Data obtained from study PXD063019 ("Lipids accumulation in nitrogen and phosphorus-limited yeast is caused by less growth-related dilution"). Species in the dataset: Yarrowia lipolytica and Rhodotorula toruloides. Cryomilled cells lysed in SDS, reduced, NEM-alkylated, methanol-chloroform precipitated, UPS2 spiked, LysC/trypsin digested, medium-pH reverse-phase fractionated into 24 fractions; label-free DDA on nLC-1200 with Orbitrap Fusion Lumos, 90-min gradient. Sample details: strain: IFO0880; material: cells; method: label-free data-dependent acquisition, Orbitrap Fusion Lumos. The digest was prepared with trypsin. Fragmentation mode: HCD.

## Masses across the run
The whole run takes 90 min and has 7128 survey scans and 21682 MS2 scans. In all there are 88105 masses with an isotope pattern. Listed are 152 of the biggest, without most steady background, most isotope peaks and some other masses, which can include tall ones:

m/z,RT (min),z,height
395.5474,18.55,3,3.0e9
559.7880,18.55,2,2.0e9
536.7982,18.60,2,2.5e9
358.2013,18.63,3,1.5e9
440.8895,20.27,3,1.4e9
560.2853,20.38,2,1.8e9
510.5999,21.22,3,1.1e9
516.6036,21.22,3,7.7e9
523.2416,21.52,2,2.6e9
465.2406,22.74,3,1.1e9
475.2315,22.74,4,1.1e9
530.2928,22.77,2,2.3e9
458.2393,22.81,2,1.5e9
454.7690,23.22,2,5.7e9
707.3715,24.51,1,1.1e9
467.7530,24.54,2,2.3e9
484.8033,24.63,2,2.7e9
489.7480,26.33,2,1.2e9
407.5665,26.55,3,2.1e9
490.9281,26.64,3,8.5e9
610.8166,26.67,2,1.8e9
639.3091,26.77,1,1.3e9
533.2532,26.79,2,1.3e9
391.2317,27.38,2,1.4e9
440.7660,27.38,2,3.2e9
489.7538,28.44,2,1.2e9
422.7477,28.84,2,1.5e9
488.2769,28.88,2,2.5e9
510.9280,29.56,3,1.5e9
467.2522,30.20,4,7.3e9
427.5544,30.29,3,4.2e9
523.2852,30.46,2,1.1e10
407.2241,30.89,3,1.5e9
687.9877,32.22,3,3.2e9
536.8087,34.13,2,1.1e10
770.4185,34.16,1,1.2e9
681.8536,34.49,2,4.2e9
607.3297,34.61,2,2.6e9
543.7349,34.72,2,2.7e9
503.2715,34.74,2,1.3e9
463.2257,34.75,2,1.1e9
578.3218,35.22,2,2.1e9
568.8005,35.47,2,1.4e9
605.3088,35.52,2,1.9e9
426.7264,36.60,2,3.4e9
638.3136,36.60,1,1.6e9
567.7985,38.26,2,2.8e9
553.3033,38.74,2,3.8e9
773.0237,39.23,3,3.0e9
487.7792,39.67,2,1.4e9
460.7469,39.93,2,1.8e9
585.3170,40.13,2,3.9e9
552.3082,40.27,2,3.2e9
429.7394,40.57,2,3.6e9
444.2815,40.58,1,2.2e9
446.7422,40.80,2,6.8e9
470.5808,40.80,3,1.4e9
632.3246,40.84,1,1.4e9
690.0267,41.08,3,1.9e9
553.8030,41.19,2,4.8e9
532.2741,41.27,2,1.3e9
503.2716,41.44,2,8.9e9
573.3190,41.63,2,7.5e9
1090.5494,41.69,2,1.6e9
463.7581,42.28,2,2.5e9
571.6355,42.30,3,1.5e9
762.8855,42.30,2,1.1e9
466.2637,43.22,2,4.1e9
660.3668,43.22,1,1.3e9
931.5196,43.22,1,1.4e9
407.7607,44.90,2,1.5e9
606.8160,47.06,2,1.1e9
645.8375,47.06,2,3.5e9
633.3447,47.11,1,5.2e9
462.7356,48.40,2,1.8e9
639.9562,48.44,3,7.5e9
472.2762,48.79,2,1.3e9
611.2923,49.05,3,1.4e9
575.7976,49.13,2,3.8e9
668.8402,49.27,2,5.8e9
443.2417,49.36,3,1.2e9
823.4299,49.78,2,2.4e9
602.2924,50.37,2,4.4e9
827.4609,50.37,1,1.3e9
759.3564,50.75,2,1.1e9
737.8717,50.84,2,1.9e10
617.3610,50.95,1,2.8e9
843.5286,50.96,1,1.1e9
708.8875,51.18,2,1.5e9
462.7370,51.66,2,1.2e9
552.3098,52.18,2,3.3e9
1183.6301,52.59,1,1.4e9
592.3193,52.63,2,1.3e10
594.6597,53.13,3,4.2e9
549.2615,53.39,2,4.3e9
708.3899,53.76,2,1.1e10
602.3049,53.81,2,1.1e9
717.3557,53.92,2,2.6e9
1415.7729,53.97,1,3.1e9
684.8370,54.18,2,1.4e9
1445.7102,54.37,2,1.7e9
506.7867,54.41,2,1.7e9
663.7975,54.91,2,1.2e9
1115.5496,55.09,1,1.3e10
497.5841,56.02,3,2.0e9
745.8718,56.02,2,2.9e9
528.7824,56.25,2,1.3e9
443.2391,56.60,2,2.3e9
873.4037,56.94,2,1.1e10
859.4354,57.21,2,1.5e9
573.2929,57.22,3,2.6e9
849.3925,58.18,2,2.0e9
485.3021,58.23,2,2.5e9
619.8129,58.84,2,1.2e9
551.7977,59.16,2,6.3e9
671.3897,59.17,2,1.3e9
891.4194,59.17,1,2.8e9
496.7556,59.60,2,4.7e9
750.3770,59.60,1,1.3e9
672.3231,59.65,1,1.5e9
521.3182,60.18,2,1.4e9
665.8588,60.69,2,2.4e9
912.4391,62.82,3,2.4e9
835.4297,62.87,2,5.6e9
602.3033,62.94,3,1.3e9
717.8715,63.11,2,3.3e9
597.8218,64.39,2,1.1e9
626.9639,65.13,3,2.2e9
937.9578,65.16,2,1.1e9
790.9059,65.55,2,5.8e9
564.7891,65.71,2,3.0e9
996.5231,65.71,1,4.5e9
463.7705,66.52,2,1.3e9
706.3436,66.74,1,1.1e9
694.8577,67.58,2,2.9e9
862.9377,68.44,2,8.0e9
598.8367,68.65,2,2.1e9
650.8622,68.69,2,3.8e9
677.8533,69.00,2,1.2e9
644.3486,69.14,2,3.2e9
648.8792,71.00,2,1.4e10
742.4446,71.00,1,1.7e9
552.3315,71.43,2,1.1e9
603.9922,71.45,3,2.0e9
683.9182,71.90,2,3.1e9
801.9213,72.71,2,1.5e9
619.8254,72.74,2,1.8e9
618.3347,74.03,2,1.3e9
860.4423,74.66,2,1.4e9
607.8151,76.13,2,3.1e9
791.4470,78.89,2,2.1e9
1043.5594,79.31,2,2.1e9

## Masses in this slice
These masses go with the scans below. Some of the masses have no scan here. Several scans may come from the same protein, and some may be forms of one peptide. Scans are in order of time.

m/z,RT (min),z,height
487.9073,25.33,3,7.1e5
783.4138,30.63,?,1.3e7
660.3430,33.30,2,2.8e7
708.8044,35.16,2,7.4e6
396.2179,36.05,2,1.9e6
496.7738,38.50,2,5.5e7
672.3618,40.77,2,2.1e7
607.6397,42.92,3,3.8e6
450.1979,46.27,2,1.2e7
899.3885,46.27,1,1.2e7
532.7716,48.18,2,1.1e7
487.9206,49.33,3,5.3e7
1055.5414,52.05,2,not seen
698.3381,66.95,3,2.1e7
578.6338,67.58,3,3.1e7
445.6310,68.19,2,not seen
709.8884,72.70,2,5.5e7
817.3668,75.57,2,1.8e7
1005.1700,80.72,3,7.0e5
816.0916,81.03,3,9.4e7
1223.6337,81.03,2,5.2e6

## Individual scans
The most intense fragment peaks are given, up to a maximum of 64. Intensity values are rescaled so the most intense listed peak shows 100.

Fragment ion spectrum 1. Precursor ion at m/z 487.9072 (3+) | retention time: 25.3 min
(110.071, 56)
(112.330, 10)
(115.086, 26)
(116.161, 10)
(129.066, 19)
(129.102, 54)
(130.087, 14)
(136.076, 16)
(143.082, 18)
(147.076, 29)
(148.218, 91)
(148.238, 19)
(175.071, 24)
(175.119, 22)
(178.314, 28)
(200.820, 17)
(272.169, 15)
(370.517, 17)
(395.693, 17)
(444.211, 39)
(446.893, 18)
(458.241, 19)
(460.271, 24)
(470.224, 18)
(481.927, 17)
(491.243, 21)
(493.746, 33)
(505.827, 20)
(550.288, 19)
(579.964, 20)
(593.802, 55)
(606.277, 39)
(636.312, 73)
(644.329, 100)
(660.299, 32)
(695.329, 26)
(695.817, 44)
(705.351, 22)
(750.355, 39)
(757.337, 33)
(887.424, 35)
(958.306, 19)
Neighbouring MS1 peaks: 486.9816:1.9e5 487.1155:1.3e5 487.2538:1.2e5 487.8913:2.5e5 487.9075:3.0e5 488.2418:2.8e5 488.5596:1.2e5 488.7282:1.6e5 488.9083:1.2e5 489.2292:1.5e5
Peptide candidates: {"SSTSLVHNPNYSR": "secure"}
Peak annotations: y1+ 175.119, y5+ 636.312, y6+ 750.355, y7+ 887.424, y7++ 444.211, y8++ 493.746, y9++ 550.288, y10++ 593.802, y11++ 644.329, b2+ 175.071, a2+ 147.076, imm. H 110.071, imm. Y 136.076

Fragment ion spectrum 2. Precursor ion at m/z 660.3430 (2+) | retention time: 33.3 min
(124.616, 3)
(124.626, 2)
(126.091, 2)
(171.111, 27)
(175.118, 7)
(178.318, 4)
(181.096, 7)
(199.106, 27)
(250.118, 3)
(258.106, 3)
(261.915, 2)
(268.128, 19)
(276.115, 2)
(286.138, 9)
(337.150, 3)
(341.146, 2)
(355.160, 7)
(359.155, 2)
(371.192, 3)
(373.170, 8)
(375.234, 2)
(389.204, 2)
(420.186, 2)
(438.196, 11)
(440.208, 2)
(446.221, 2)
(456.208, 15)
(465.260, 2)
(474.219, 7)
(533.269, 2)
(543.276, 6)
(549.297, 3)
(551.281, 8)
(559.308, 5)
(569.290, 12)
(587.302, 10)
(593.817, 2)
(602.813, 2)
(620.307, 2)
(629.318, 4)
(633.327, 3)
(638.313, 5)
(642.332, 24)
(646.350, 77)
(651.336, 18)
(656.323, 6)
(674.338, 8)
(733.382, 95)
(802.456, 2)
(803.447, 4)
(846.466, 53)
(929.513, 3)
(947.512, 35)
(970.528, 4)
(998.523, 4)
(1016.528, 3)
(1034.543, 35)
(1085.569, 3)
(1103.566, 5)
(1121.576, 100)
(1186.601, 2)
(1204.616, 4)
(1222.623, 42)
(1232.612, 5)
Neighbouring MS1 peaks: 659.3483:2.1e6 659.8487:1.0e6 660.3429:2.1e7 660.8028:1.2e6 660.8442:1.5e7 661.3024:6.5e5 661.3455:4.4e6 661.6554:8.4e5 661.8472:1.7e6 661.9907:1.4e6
Peptide candidates: {"PTSSTLSPSSSIR": "secure"}
Peak annotations: y1+ 175.118, y3+ 375.234, y5+ 549.297, y6+ 646.350, y7+ 733.382, y8+ 846.466, y9+ 947.512, y10+ 1034.543, y11+ 1121.576, y12+ 1222.623, b2+ 199.106, b3+ 286.138, b4+ 373.170, b5+ 474.219, b6+ 587.302, b7+ 674.338, y6-NH3+ 629.318, y9-H2O++ 465.260, y10-H2O+ 1016.528, y11-H2O+ 1103.566, y12-H2O+ 1204.616, y12-H2O++ 602.813, b2-H2O+ 181.096, b3-H2O+ 268.128, b4-H2O+ 355.160, b5-H2O+ 456.208, b6-H2O+ 569.290, b7-H2O+ 656.323, a2+ 171.111, a5+ 446.221, a6+ 559.308, precursor-H2O++ 651.336, SPSS internal 359.155, SSTL internal 389.204

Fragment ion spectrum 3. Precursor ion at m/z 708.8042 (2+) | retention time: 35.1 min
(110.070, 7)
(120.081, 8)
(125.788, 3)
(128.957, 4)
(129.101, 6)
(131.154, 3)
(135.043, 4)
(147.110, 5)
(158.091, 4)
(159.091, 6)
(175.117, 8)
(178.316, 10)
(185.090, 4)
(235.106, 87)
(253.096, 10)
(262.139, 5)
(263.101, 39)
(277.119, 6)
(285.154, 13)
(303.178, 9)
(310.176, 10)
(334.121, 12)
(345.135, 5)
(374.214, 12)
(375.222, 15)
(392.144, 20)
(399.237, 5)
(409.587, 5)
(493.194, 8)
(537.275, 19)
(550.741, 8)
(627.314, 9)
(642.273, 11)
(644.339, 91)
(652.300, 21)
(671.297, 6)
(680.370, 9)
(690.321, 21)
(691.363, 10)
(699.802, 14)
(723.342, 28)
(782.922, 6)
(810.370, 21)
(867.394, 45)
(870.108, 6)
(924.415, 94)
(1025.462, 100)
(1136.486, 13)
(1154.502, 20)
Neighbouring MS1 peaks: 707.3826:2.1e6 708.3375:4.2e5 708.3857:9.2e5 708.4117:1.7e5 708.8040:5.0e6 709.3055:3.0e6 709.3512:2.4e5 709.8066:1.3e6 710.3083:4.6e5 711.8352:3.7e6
Peptide candidates: {"DFETGGSADYAGAR": "secure"}
Peak annotations: y1+ 175.117, y3+ 303.178, y4+ 374.214, y5+ 537.275, y6+ 652.300, y7+ 723.342, y8+ 810.370, y9+ 867.394, y10+ 924.415, y11+ 1025.462, y12+ 1154.502, b2+ 263.101, b3+ 392.144, b4+ 493.194, y1-NH3+ 158.091, y12-H2O+ 1136.486, a2+ 235.106, precursor-H2O++ 699.802, FE internal 277.119, imm. F 120.081

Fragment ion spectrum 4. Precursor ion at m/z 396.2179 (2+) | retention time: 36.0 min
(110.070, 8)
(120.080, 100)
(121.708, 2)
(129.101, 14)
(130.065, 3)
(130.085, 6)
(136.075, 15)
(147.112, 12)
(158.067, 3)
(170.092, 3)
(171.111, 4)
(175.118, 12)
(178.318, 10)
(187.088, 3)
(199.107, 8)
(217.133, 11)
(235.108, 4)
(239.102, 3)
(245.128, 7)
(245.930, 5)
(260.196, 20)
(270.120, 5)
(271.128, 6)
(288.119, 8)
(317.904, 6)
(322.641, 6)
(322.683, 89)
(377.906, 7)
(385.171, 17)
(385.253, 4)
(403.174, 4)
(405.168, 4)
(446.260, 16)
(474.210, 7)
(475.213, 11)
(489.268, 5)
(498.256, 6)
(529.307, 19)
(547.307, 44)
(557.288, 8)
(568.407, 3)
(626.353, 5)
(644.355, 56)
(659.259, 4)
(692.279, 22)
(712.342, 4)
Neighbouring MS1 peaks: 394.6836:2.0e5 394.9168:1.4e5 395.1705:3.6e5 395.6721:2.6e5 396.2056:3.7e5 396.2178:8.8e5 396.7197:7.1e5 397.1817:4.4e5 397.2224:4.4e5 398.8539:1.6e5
Peptide candidates: {"FPTGELK": "favoured"}
Peak annotations: y1+ 147.112, y2+ 260.196, y4+ 446.260, y5+ 547.307, y6+ 644.355, y6++ 322.683, b2+ 245.128, y1-H2O+ 129.101, y1-NH3+ 130.085, y6-H2O+ 626.353, a2+ 217.133, PT-CO internal 171.111, PT internal 199.107, TGE internal 288.119, PTGE internal 385.171, PTGEL internal 498.256, imm. F 120.080

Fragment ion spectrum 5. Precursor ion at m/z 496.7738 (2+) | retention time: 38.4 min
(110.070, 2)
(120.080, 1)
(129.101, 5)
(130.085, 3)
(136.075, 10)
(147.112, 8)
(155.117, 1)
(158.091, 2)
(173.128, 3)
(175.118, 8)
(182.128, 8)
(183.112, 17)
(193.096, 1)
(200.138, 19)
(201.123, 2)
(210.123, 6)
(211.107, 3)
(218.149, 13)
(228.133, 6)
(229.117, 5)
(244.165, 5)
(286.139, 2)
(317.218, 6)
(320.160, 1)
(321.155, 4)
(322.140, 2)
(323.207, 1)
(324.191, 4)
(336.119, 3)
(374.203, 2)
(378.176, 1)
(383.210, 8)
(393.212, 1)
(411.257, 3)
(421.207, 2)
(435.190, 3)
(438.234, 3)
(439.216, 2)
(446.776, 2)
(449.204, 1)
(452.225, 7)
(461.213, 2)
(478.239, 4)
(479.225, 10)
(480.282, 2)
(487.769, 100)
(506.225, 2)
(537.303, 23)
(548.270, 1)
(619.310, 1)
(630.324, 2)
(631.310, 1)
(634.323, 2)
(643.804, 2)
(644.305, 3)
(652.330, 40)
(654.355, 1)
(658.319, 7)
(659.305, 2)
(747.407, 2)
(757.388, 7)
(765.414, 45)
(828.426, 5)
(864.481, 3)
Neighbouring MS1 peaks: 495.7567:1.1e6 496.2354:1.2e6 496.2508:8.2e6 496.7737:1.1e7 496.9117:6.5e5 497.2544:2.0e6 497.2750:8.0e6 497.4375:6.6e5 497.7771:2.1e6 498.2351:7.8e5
Peptide candidates: {"QVLDGYVAK": "secure"}
Peak annotations: y1+ 147.112, y2+ 218.149, y3+ 317.218, y4+ 480.282, y5+ 537.303, y6+ 652.330, y7+ 765.414, y7++ 383.210, y8+ 864.481, b2+ 228.133, y1-H2O+ 129.101, y1-NH3+ 130.085, y2-NH3+ 201.123, y6-H2O+ 634.323, y7-H2O+ 747.407, y7-H2O++ 374.203, b2-H2O+ 210.123, b2-NH3+ 211.107, b3-H2O+ 323.207, b3-NH3+ 324.191, b4-H2O+ 438.234, b4-NH3+ 439.216, b6-H2O+ 658.319, b6-NH3+ 659.305, b7-H2O+ 757.388, b8-H2O+ 828.426, a2+ 200.138, precursor-H2O++ 487.769, LD internal 229.117, LDG internal 286.139, GYV internal 320.160, DGY internal 336.119, DGYV internal 435.190, LDGY internal 449.204, imm. Y 136.075

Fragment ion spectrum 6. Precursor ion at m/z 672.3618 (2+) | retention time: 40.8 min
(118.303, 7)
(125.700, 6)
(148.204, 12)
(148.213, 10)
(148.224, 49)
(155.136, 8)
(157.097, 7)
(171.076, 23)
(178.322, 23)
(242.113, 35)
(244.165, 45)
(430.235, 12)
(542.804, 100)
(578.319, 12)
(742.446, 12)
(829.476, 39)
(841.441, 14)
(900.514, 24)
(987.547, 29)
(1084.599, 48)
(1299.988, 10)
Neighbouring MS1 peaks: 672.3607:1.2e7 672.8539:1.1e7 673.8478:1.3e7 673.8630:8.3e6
Peptide candidates: {"STAPSASASLQVPK": "secure"}
Peak annotations: y2+ 244.165, y7+ 742.446, y8+ 829.476, y9+ 900.514, y10+ 987.547, y11+ 1084.599, y11++ 542.804, y12++ 578.319, b2-H2O+ 171.076, b3-H2O+ 242.113

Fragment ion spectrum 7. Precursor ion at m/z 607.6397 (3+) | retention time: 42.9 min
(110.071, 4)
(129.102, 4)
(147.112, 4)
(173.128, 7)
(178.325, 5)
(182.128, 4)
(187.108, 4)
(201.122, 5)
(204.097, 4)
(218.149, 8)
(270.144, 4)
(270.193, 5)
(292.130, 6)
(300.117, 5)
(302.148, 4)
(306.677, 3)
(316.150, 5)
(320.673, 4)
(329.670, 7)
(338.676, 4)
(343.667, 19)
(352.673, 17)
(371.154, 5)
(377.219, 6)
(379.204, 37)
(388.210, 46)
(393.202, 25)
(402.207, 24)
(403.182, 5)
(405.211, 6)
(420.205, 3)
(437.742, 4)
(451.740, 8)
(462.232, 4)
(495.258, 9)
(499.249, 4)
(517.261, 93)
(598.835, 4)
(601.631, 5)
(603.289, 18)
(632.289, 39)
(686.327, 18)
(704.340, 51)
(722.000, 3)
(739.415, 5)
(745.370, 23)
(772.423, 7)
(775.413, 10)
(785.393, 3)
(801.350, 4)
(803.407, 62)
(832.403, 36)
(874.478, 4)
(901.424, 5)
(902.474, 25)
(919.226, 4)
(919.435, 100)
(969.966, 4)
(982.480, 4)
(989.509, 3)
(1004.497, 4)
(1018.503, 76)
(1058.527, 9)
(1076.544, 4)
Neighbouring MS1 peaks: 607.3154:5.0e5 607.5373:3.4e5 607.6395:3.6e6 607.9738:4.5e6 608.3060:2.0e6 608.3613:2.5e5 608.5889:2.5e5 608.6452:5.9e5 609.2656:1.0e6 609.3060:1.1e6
Peptide candidates: {"IREGM[Oxidation]TVVSSLDPSDAK": "secure"}
Peak annotations: y1+ 147.112, y2+ 218.149, y4+ 420.205, y5+ 517.261, y6+ 632.289, y7+ 745.370, y8+ 832.403, y9+ 919.435, y10+ 1018.503, b2+ 270.193, b5+ 603.289, b5++ 302.148, b6+ 704.340, b6++ 352.673, b7+ 803.407, b7++ 402.207, b8+ 902.474, b8++ 451.740, b9+ 989.509, b9++ 495.258, b10+ 1076.544, y1-H2O+ 129.102, y2-NH3+ 201.122, y3-NH3+ 316.150, y4-NH3+ 403.182, y5-H2O+ 499.249, y9-H2O+ 901.424, b6-H2O+ 686.327, b6-H2O++ 343.667, b7-H2O+ 785.393, b7-H2O++ 393.202, b10-H2O+ 1058.527, a7+ 775.413, a8+ 874.478, precursor-H2O+++ 601.631, VS internal 187.108, DPS internal 300.117, PSDA internal 371.154

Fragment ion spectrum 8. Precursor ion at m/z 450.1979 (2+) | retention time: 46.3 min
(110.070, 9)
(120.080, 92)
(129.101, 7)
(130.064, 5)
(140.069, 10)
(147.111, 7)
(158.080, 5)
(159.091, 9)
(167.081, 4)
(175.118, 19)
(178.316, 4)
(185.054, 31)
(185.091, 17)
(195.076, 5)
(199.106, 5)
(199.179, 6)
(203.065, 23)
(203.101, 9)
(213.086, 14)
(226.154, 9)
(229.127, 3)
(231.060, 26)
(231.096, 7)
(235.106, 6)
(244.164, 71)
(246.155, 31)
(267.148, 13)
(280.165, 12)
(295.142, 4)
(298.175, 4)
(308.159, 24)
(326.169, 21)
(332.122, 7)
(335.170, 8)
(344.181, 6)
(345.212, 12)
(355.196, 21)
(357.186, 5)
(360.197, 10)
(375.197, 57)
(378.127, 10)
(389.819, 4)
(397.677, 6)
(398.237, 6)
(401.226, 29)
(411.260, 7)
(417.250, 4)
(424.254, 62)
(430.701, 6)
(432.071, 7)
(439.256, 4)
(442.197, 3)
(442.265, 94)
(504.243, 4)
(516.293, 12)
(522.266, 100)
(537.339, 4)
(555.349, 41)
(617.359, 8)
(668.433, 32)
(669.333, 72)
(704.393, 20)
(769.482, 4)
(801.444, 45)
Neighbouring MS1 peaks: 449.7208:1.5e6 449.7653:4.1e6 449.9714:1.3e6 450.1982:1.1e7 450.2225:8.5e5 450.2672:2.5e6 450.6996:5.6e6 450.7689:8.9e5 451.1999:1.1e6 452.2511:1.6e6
Peptide candidates: {"DDFFEAR": "secure"}
Peak annotations: y1+ 175.118, y2+ 246.155, y3+ 375.197, y4+ 522.266, y5+ 669.333, y5++ 335.170, b2+ 231.060, b3+ 378.127, y2-NH3+ 229.127, y3-H2O+ 357.186, a2+ 203.065, imm. F 120.080

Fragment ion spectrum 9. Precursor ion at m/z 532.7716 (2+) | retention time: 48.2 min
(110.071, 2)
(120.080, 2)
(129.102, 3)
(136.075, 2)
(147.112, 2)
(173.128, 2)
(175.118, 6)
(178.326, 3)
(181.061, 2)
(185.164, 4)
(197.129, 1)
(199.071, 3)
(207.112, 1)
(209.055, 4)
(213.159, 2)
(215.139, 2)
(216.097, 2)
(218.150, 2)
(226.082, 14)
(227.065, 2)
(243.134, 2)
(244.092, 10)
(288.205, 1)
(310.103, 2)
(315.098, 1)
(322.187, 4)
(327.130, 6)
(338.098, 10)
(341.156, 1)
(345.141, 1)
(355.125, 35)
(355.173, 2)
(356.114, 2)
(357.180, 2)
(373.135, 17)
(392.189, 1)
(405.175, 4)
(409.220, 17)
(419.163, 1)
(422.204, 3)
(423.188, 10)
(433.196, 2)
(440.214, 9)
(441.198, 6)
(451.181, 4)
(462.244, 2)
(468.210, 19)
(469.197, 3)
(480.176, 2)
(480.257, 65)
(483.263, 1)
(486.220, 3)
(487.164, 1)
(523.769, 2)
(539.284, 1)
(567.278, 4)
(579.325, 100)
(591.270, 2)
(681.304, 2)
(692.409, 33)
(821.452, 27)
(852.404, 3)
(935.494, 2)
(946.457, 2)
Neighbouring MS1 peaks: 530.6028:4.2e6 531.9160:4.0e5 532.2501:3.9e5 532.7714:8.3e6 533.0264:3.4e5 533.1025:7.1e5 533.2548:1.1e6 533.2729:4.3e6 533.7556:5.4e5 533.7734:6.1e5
Peptide candidates: {"ENEIVASFR": "secure"}
Peak annotations: y1+ 175.118, y2+ 322.187, y3+ 409.220, y4+ 480.257, y5+ 579.325, y6+ 692.409, y7+ 821.452, y8+ 935.494, b2+ 244.092, b3+ 373.135, b4+ 486.220, y3-NH3+ 392.189, y4-H2O+ 462.244, b2-H2O+ 226.082, b2-NH3+ 227.065, b3-H2O+ 355.125, b4-H2O+ 468.210, b4-NH3+ 469.197, b5-H2O+ 567.278, a2+ 216.097, a3+ 345.141, precursor-H2O++ 523.769, IV-CO internal 185.164, IV internal 213.159, EI-CO internal 215.139, EI internal 243.134, NEI internal 357.180, imm. F 120.080

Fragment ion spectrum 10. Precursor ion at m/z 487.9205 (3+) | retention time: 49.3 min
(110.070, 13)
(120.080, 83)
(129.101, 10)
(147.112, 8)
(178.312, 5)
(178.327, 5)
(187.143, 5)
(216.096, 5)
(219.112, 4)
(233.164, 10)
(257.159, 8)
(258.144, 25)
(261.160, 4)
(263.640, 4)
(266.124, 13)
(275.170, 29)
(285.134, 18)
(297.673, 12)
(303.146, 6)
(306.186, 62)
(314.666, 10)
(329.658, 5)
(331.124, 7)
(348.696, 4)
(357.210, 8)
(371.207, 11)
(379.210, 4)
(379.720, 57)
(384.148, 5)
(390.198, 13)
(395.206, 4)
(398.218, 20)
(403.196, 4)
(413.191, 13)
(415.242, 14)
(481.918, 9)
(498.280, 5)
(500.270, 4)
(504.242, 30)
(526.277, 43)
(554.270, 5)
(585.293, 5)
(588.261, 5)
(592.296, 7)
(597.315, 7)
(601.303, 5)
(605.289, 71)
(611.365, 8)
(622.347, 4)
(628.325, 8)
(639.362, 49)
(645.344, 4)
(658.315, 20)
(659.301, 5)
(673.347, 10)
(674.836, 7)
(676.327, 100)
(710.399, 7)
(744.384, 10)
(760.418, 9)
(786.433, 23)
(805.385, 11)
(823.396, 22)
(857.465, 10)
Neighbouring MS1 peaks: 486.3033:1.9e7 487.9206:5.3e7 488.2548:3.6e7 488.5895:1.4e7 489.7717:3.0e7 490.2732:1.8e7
Peptide candidates: {"LFHQLFATNDQK": "secure"}
Peak annotations: y1+ 147.112, y2+ 275.170, y3+ 390.198, y4+ 504.242, y5+ 605.289, y5++ 303.146, y6+ 676.327, y7+ 823.396, y10++ 601.303, y11++ 674.836, b2+ 261.160, b3+ 398.218, b4+ 526.277, b4++ 263.640, b5+ 639.362, b6+ 786.433, b7+ 857.465, y1-H2O+ 129.101, y2-H2O+ 257.159, y2-NH3+ 258.144, y5-NH3+ 588.261, y6-NH3+ 659.301, y6-H2O++ 329.658, y7-H2O+ 805.385, y7-H2O++ 403.196, y10-H2O++ 592.296, b10-H2O++ 585.293, a2+ 233.164, a4+ 498.280, a5+ 611.365, precursor-H2O+++ 481.918, TN internal 216.096, FA internal 219.112, HQ internal 266.124, FH internal 285.134, TND internal 331.124, HQL internal 379.210, FHQ internal 413.191, imm. H 110.070, imm. F 120.080

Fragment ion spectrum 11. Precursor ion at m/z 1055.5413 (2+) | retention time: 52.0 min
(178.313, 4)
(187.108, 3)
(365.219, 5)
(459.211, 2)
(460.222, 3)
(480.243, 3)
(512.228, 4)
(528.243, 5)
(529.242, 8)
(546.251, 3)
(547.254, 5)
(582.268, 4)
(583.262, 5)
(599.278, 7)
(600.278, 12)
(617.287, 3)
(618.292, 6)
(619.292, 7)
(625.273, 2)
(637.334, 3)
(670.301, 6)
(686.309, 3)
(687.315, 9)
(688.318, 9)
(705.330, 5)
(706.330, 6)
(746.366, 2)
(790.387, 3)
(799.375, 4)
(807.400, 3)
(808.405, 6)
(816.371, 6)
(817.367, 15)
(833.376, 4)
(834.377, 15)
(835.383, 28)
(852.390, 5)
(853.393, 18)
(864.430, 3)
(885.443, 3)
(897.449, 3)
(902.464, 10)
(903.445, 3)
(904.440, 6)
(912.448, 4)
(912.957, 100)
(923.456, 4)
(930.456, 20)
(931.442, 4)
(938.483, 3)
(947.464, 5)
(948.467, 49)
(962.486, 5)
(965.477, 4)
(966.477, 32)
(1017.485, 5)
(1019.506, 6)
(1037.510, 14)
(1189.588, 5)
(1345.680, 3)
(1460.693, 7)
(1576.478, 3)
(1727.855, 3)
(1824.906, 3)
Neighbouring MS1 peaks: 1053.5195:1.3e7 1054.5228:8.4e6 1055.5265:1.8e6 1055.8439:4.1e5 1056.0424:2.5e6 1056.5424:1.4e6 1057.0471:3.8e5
Peptide candidates: {"SVVPPAVDGVTAN[Deamidated]GVSQQQQK": "probable"}
Peak annotations: y6+ 746.366, y8+ 902.464, y9+ 1017.485, y11+ 1189.588, y13+ 1345.680, y14+ 1460.693, y17+ 1727.855, y17++ 864.430, y18+ 1824.906, y18++ 912.957, y19++ 962.486, b2+ 187.108, y8-NH3+ 885.443, y16-NH3++ 807.400, y18-NH3++ 904.440, b4-H2O+ 365.219, PPAVD internal 480.243

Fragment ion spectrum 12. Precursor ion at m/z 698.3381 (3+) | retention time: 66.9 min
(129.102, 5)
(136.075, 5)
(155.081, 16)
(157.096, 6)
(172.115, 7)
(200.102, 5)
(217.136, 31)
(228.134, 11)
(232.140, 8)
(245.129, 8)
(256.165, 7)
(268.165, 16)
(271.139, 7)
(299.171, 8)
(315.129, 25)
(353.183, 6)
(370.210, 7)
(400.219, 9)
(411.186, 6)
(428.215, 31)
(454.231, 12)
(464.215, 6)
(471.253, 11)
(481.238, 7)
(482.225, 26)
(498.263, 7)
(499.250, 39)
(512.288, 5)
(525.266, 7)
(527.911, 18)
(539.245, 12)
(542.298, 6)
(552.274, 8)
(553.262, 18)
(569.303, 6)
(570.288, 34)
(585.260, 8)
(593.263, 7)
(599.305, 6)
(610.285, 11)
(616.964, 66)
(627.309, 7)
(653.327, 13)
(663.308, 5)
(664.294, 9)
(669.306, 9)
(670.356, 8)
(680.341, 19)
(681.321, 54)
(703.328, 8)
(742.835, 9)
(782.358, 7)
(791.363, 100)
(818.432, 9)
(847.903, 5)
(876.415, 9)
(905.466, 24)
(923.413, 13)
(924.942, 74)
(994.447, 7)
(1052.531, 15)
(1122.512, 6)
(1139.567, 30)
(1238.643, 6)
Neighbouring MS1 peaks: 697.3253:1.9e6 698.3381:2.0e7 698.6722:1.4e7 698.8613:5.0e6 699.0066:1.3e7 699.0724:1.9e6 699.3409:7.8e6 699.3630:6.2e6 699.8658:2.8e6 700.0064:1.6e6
Peptide candidates: {"MIPGLPFGGTGAAGYGNYHGR": "secure"}
Peak annotations: y2+ 232.140, y6+ 703.328, y8+ 923.413, y9+ 994.447, y11+ 1122.512, y14++ 669.306, y15++ 742.835, y16++ 791.363, y17++ 847.903, y18++ 876.415, y19++ 924.942, y19+++ 616.964, b2+ 245.129, b5+ 512.288, y16-H2O++ 782.358, a2+ 217.136, GAA internal 200.102, IPG internal 268.165, PGLPFG internal 569.303, imm. Y 136.075

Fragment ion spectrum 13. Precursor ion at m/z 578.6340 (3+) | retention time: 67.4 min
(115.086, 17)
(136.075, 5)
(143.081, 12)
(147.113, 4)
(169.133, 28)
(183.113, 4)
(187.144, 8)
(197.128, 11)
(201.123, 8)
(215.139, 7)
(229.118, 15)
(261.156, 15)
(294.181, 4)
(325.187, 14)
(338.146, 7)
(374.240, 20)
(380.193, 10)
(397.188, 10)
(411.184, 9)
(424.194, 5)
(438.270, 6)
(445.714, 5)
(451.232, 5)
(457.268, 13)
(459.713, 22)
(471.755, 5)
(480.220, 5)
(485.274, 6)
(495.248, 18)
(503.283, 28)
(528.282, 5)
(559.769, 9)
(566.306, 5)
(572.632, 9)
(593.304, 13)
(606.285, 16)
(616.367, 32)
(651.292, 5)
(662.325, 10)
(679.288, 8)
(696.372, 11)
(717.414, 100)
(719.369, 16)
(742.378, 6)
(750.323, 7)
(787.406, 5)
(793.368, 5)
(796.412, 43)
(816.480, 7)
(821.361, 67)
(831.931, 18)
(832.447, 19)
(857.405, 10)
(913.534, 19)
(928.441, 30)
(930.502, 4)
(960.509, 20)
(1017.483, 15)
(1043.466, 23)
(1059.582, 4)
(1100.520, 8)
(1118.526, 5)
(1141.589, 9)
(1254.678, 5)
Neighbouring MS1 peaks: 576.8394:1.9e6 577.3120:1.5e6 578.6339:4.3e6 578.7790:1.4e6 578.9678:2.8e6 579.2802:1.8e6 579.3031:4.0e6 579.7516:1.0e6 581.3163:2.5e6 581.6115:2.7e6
Peptide candidates: {"AAAEHLC[Nethylmaleimide]PVTLELGGK": "secure"}
Peak annotations: y1+ 147.113, y3+ 261.156, y4+ 374.240, y5+ 503.283, y6+ 616.367, y7+ 717.414, y8+ 816.480, y9+ 913.534, y9++ 457.268, y10+ 1141.589, y11+ 1254.678, y12++ 696.372, y14++ 796.412, y15++ 831.931, b2+ 143.081, b5+ 480.220, b6+ 593.304, b7+ 821.361, b7++ 411.184, b8++ 459.713, b9+ 1017.483, b10+ 1118.526, b10++ 559.769, y5-H2O+ 485.274, y14-H2O++ 787.406, b10-H2O+ 1100.520, a2+ 115.086, a7+ 793.368, precursor-H2O+++ 572.632, PV-CO internal 169.133, VT-H2O internal 183.113, TL-CO internal 187.144, PV internal 197.128, VT internal 201.123, TL internal 215.139, AEH internal 338.146, EHL internal 380.193, AEHL internal 451.232
Probable co-eluting peptide: LDADDVAYFK, 2+, precursor 578.78. Ions: b2+ 229.118, y2+ 294.181, y4+ 528.282, y6+ 742.378, y7+ 857.405, y8+ 928.441, y9+ 1043.466

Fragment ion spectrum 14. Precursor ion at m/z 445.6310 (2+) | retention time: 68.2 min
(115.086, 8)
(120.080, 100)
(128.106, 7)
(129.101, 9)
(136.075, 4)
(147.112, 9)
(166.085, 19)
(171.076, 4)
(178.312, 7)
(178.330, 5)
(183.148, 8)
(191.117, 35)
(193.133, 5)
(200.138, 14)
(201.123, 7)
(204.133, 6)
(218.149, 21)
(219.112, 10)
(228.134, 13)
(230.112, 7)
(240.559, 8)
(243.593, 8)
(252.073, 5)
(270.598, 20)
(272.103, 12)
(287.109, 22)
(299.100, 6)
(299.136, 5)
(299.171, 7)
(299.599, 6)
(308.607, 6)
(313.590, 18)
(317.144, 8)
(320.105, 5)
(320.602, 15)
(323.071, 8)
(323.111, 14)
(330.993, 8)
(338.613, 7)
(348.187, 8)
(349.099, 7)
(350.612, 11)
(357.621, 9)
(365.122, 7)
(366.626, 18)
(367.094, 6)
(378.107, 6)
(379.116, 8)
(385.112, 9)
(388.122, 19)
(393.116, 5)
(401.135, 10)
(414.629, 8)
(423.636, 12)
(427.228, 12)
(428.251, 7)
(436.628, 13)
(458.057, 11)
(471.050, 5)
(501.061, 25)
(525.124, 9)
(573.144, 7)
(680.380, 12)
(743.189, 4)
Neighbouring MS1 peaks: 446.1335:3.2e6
Peptide candidates: none found

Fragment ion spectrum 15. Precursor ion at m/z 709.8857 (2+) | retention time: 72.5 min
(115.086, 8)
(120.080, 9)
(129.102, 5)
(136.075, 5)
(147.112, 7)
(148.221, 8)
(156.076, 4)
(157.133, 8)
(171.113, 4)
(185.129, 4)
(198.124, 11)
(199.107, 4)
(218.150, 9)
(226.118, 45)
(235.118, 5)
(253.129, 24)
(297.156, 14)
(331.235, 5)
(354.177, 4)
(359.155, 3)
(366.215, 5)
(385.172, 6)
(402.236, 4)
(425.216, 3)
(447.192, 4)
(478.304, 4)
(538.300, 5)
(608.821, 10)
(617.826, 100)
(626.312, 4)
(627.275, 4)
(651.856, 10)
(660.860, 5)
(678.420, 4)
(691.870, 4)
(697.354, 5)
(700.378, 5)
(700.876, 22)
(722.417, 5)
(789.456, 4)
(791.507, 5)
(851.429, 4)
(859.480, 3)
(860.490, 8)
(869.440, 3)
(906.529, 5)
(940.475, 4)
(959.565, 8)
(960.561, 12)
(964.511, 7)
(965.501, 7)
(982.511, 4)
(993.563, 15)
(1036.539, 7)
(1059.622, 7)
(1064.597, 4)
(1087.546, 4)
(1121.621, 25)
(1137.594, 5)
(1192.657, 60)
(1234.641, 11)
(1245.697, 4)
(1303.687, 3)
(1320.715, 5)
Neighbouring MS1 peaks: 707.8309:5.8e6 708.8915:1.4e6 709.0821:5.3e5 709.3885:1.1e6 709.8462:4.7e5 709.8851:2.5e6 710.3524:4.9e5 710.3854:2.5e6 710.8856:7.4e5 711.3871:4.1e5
Peptide candidates: {"ALPTADQLAATLPH": "secure"}
Peak annotations: y1+ 156.076, y2+ 253.129, y3+ 366.215, y5+ 538.300, y7+ 722.417, y9+ 965.501, y10+ 1036.539, y11+ 1137.594, y12+ 1234.641, y12++ 617.826, b2+ 185.129, b7+ 697.354, y2-H2O+ 235.118, y12-H2O++ 608.821, b13-H2O+ 1245.697, a2+ 157.133, precursor-H2O++ 700.876, PTAD internal 385.172, PTADQL internal 626.312
Probable co-eluting peptide: PQAGASDLSLFLAK, 2+, precursor 709.39. Ions: y1+ 147.112, y2+ 218.150, b2+ 226.118, b3+ 297.156, y3+ 331.235, b4+ 354.177, b5+ 425.216, y4+ 478.304, b7+ 627.275, y6+ 678.420, y7+ 791.507, y8+ 906.529, b10+ 940.475, y9+ 993.563, y10+ 1064.597, b11+ 1087.546, y11+ 1121.621, y12+ 1192.657, y13+ 1320.715

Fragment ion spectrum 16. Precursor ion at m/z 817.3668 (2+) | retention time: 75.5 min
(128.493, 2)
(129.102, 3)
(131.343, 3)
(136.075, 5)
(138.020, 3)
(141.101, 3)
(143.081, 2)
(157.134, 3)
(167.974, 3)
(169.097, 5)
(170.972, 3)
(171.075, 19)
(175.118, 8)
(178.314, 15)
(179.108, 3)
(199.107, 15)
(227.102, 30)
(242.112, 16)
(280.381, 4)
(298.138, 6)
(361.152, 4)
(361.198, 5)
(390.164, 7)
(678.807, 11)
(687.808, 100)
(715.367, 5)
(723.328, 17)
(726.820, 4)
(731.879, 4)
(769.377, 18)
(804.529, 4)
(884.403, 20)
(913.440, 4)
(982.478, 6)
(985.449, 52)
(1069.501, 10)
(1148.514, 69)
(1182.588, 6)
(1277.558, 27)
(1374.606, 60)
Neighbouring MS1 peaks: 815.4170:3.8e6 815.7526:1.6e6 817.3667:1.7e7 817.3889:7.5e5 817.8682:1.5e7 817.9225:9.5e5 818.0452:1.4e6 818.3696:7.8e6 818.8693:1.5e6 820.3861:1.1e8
Peptide candidates: {"TSAPEYTDFNFWR": "secure"}
Peak annotations: y1+ 175.118, y2+ 361.198, y5+ 769.377, y6+ 884.403, y7+ 985.449, y8+ 1148.514, y9+ 1277.558, y10+ 1374.606, y10++ 687.808, y11++ 723.328, y10-H2O++ 678.807, b2-H2O+ 171.075, b3-H2O+ 242.112, AP-CO internal 141.101, AP internal 169.097, PE-CO internal 199.107, PE internal 227.102, APE internal 298.138, PEY internal 390.164, imm. Y 136.075

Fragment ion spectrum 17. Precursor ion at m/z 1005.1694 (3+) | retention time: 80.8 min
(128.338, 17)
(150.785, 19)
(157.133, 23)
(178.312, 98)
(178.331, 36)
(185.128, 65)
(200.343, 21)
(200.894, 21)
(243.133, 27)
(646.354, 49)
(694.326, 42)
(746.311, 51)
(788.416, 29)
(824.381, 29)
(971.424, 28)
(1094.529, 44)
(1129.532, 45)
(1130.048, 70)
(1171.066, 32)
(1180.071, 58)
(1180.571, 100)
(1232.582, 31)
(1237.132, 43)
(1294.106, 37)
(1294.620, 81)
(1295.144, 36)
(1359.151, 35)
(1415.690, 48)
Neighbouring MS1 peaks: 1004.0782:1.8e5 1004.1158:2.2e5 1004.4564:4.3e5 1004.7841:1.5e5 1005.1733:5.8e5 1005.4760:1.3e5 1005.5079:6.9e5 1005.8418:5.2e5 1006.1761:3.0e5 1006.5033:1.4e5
Peptide candidates: {"IALEDLTAEQEADRLLAEEDAAGQGLSGK": "probable"}
Peak annotations: y7+ 646.354, y9+ 788.416, y13+ 1232.582, y22++ 1129.532, y23++ 1180.071, y25++ 1294.106, b2+ 185.128, y23-H2O++ 1171.066, a2+ 157.133, y23++ M+1 1180.571

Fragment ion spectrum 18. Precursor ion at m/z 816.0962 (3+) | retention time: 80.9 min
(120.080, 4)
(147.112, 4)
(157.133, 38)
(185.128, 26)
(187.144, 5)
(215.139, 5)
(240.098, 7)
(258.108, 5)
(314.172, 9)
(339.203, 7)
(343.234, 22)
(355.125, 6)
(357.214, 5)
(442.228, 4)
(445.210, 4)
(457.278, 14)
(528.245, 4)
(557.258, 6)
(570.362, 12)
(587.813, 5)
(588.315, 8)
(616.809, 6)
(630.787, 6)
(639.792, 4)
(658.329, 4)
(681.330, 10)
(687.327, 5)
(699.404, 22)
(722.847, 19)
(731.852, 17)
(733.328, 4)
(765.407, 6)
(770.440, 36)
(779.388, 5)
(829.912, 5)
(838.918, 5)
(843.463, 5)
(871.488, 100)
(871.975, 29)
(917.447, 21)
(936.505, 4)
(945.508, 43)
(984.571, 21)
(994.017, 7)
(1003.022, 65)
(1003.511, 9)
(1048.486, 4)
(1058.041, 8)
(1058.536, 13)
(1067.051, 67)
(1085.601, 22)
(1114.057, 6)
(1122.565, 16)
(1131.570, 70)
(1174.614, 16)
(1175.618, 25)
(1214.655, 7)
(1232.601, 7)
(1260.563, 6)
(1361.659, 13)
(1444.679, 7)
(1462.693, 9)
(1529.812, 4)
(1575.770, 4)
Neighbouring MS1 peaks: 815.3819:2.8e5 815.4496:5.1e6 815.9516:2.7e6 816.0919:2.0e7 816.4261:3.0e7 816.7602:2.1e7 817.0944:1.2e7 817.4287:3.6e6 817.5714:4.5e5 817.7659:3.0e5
Peptide candidates: {"ALEQDFGRPAFETITAEINPVK": "uncertain", "ALEQDFGRPAFETITAELNPVK": "outside chance"}
The sequence fits with Ile and with Leu.
Peak annotations for the leading candidate: y1+ 147.112, y3+ 343.234, y4+ 457.278, y5+ 570.362, y6+ 699.404, y7+ 770.440, y8+ 871.488, y9+ 984.571, y11+ 1214.655, y14+ 1529.812, y14++ 765.407, y15++ 843.463, y16++ 871.975, y17++ 945.508, y18++ 1003.022, y19++ 1067.051, y20++ 1131.570, b2+ 185.128, b3+ 314.172, b4+ 442.228, b5+ 557.258, b8+ 917.447, b11+ 1232.601, b11++ 616.809, b12+ 1361.659, b12++ 681.330, b13+ 1462.693, b13++ 731.852, b14+ 1575.770, b15++ 838.918, y17-H2O++ 936.505, y18-H2O++ 994.017, y19-H2O++ 1058.041, y19-NH3++ 1058.536, y20-H2O++ 1122.565, b13-H2O+ 1444.679, b13-H2O++ 722.847, b14-H2O++ 779.388, b15-H2O++ 829.912, a2+ 157.133, TI-CO internal 187.144, TI internal 215.139, EQ-H2O internal 240.098, EQ internal 258.108, PAFE internal 445.210, imm. F 120.080

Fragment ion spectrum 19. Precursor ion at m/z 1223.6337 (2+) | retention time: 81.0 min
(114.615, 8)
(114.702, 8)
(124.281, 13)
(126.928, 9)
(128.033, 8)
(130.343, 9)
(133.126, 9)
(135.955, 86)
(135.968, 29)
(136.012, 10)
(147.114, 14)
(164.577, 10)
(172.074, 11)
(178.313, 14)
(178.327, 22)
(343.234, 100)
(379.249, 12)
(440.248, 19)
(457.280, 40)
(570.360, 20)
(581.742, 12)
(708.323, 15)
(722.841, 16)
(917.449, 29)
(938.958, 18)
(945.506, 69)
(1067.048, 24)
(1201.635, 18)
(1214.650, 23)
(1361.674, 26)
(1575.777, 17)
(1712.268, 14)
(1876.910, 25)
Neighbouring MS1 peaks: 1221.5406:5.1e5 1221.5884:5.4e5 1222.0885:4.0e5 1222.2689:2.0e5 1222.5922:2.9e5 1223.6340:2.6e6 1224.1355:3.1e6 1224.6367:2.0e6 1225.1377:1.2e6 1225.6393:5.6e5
Peptide candidates: {"ALEQDFGRPAFETITAEINPVK": "uncertain", "ALEQDFGRPAFETITAELNPVK": "outside chance"}
The sequence fits with Ile and with Leu.
Peak annotations for the leading candidate: y1+ 147.114, y3+ 343.234, y4+ 457.280, y5+ 570.360, y11+ 1214.650, y17++ 945.506, y19++ 1067.048, b8+ 917.449, b12+ 1361.674, b14+ 1575.777, b17+ 1876.910, b17++ 938.958, y4-NH3+ 440.248, b13-H2O++ 722.841

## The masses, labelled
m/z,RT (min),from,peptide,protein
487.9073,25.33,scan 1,SSTSLVHNPNYSR,Aldehyde dehydrogenase (A0A061BG46)
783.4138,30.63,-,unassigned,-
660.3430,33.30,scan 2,PTSSTLSPSSSIR,Uncharacterized protein (A0A2T0A4H2)
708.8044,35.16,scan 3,DFETGGSADYAGAR,Uncharacterized protein (A0A2T0A4H2)
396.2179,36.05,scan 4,FPTGELK (uncertain),"phosphatidate phosphatase (A0A0K3C714), if the peptide is right"
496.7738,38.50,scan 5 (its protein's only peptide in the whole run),QVLDGYVAK,PCI domain-containing protein (A0A0K3CJN9) (rests on one peptide)
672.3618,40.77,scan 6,STAPSASASLQVPK,Uncharacterized protein (A0A2T0A4H2)
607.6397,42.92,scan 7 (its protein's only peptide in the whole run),IREGM[Oxidation]TVVSSLDPSDAK,Pyrroline-5-carboxylate reductase (A0A2T0AEI1) (rests on one peptide)
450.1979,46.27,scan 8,DDFFEAR,BY PROTMAP: gi|342319625|gb|EGU11572.1| Importin [Rhodotorula glutinis ATCC 204091] (A0A0K3CEL4)
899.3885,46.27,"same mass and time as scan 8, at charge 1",DDFFEAR,BY PROTMAP: gi|342319625|gb|EGU11572.1| Importin [Rhodotorula glutinis ATCC 204091] (A0A0K3CEL4)
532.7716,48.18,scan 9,ENEIVASFR,BY PROTMAP: gi|342319625|gb|EGU11572.1| Importin [Rhodotorula glutinis ATCC 204091] (A0A0K3CEL4)
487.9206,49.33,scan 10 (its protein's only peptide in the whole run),LFHQLFATNDQK,"Probable enoyl-CoA hydratase, mitochondrial (A0A0K3CEY6) (rests on one peptide)"
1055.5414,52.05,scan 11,SVVPPAVDGVTAN[Deamidated]GVSQQQQK,Uncharacterized protein (A0A2T0A4H2)
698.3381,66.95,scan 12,MIPGLPFGGTGAAGYGNYHGR,Aldehyde dehydrogenase (A0A061BG46)
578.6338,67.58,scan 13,AAAEHLC[Nethylmaleimide]PVTLELGGK,Aldehyde dehydrogenase (A0A061BG46)
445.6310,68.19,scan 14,unassigned,-
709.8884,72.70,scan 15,ALPTADQLAATLPH,Uncharacterized protein (A0A2T0A4H2)
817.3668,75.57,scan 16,TSAPEYTDFNFWR,phosphatidate phosphatase (A0A0K3C714)
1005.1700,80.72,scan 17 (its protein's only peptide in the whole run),IALEDLTAEQEADRLLAEEDAAGQGLSGK,BY PROTMAP: gi|472585632|gb|EMS23183.1| DUF250 domain containing membrane protein [Rhodosporidium toruloides NP11] gi|647400682|emb|CDR46349.1| RHTO0S12e03532g1_1 [Rhodosporidium toruloides] (A0A0K3CM26) (rests on one peptide)
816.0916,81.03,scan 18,ALEQDFGRPAFETITAEINPVK (I or L uncertain),Aldehyde dehydrogenase (A0A061BG46)
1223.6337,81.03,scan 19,ALEQDFGRPAFETITAEINPVK (I or L uncertain),Aldehyde dehydrogenase (A0A061BG46)

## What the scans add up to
- Scans 1, 12, 13, 18 and 19: 4 peptides of Aldehyde dehydrogenase (FGENESH: predicted gene_9.37, A0A061BG46). These scans cover residues 55-76, 207-222, 292-304 and 418-438 of its 504 residues.
- Scans 2, 3, 6, 11 and 15: 5 peptides of Uncharacterized protein (AAT19DRAFT_16842, A0A2T0A4H2). These scans cover residues 300-313, 455-468, 598-632 and 808-820 of its 919 residues.
- Scans 8 and 9: 2 peptides of BY PROTMAP: gi|342319625|gb|EGU11572.1| Importin [Rhodotorula glutinis ATCC 204091] (FGENESH: predicted gene_6.146, A0A0K3CEL4). These scans cover residues 166-172 and 458-466 of its 478 residues.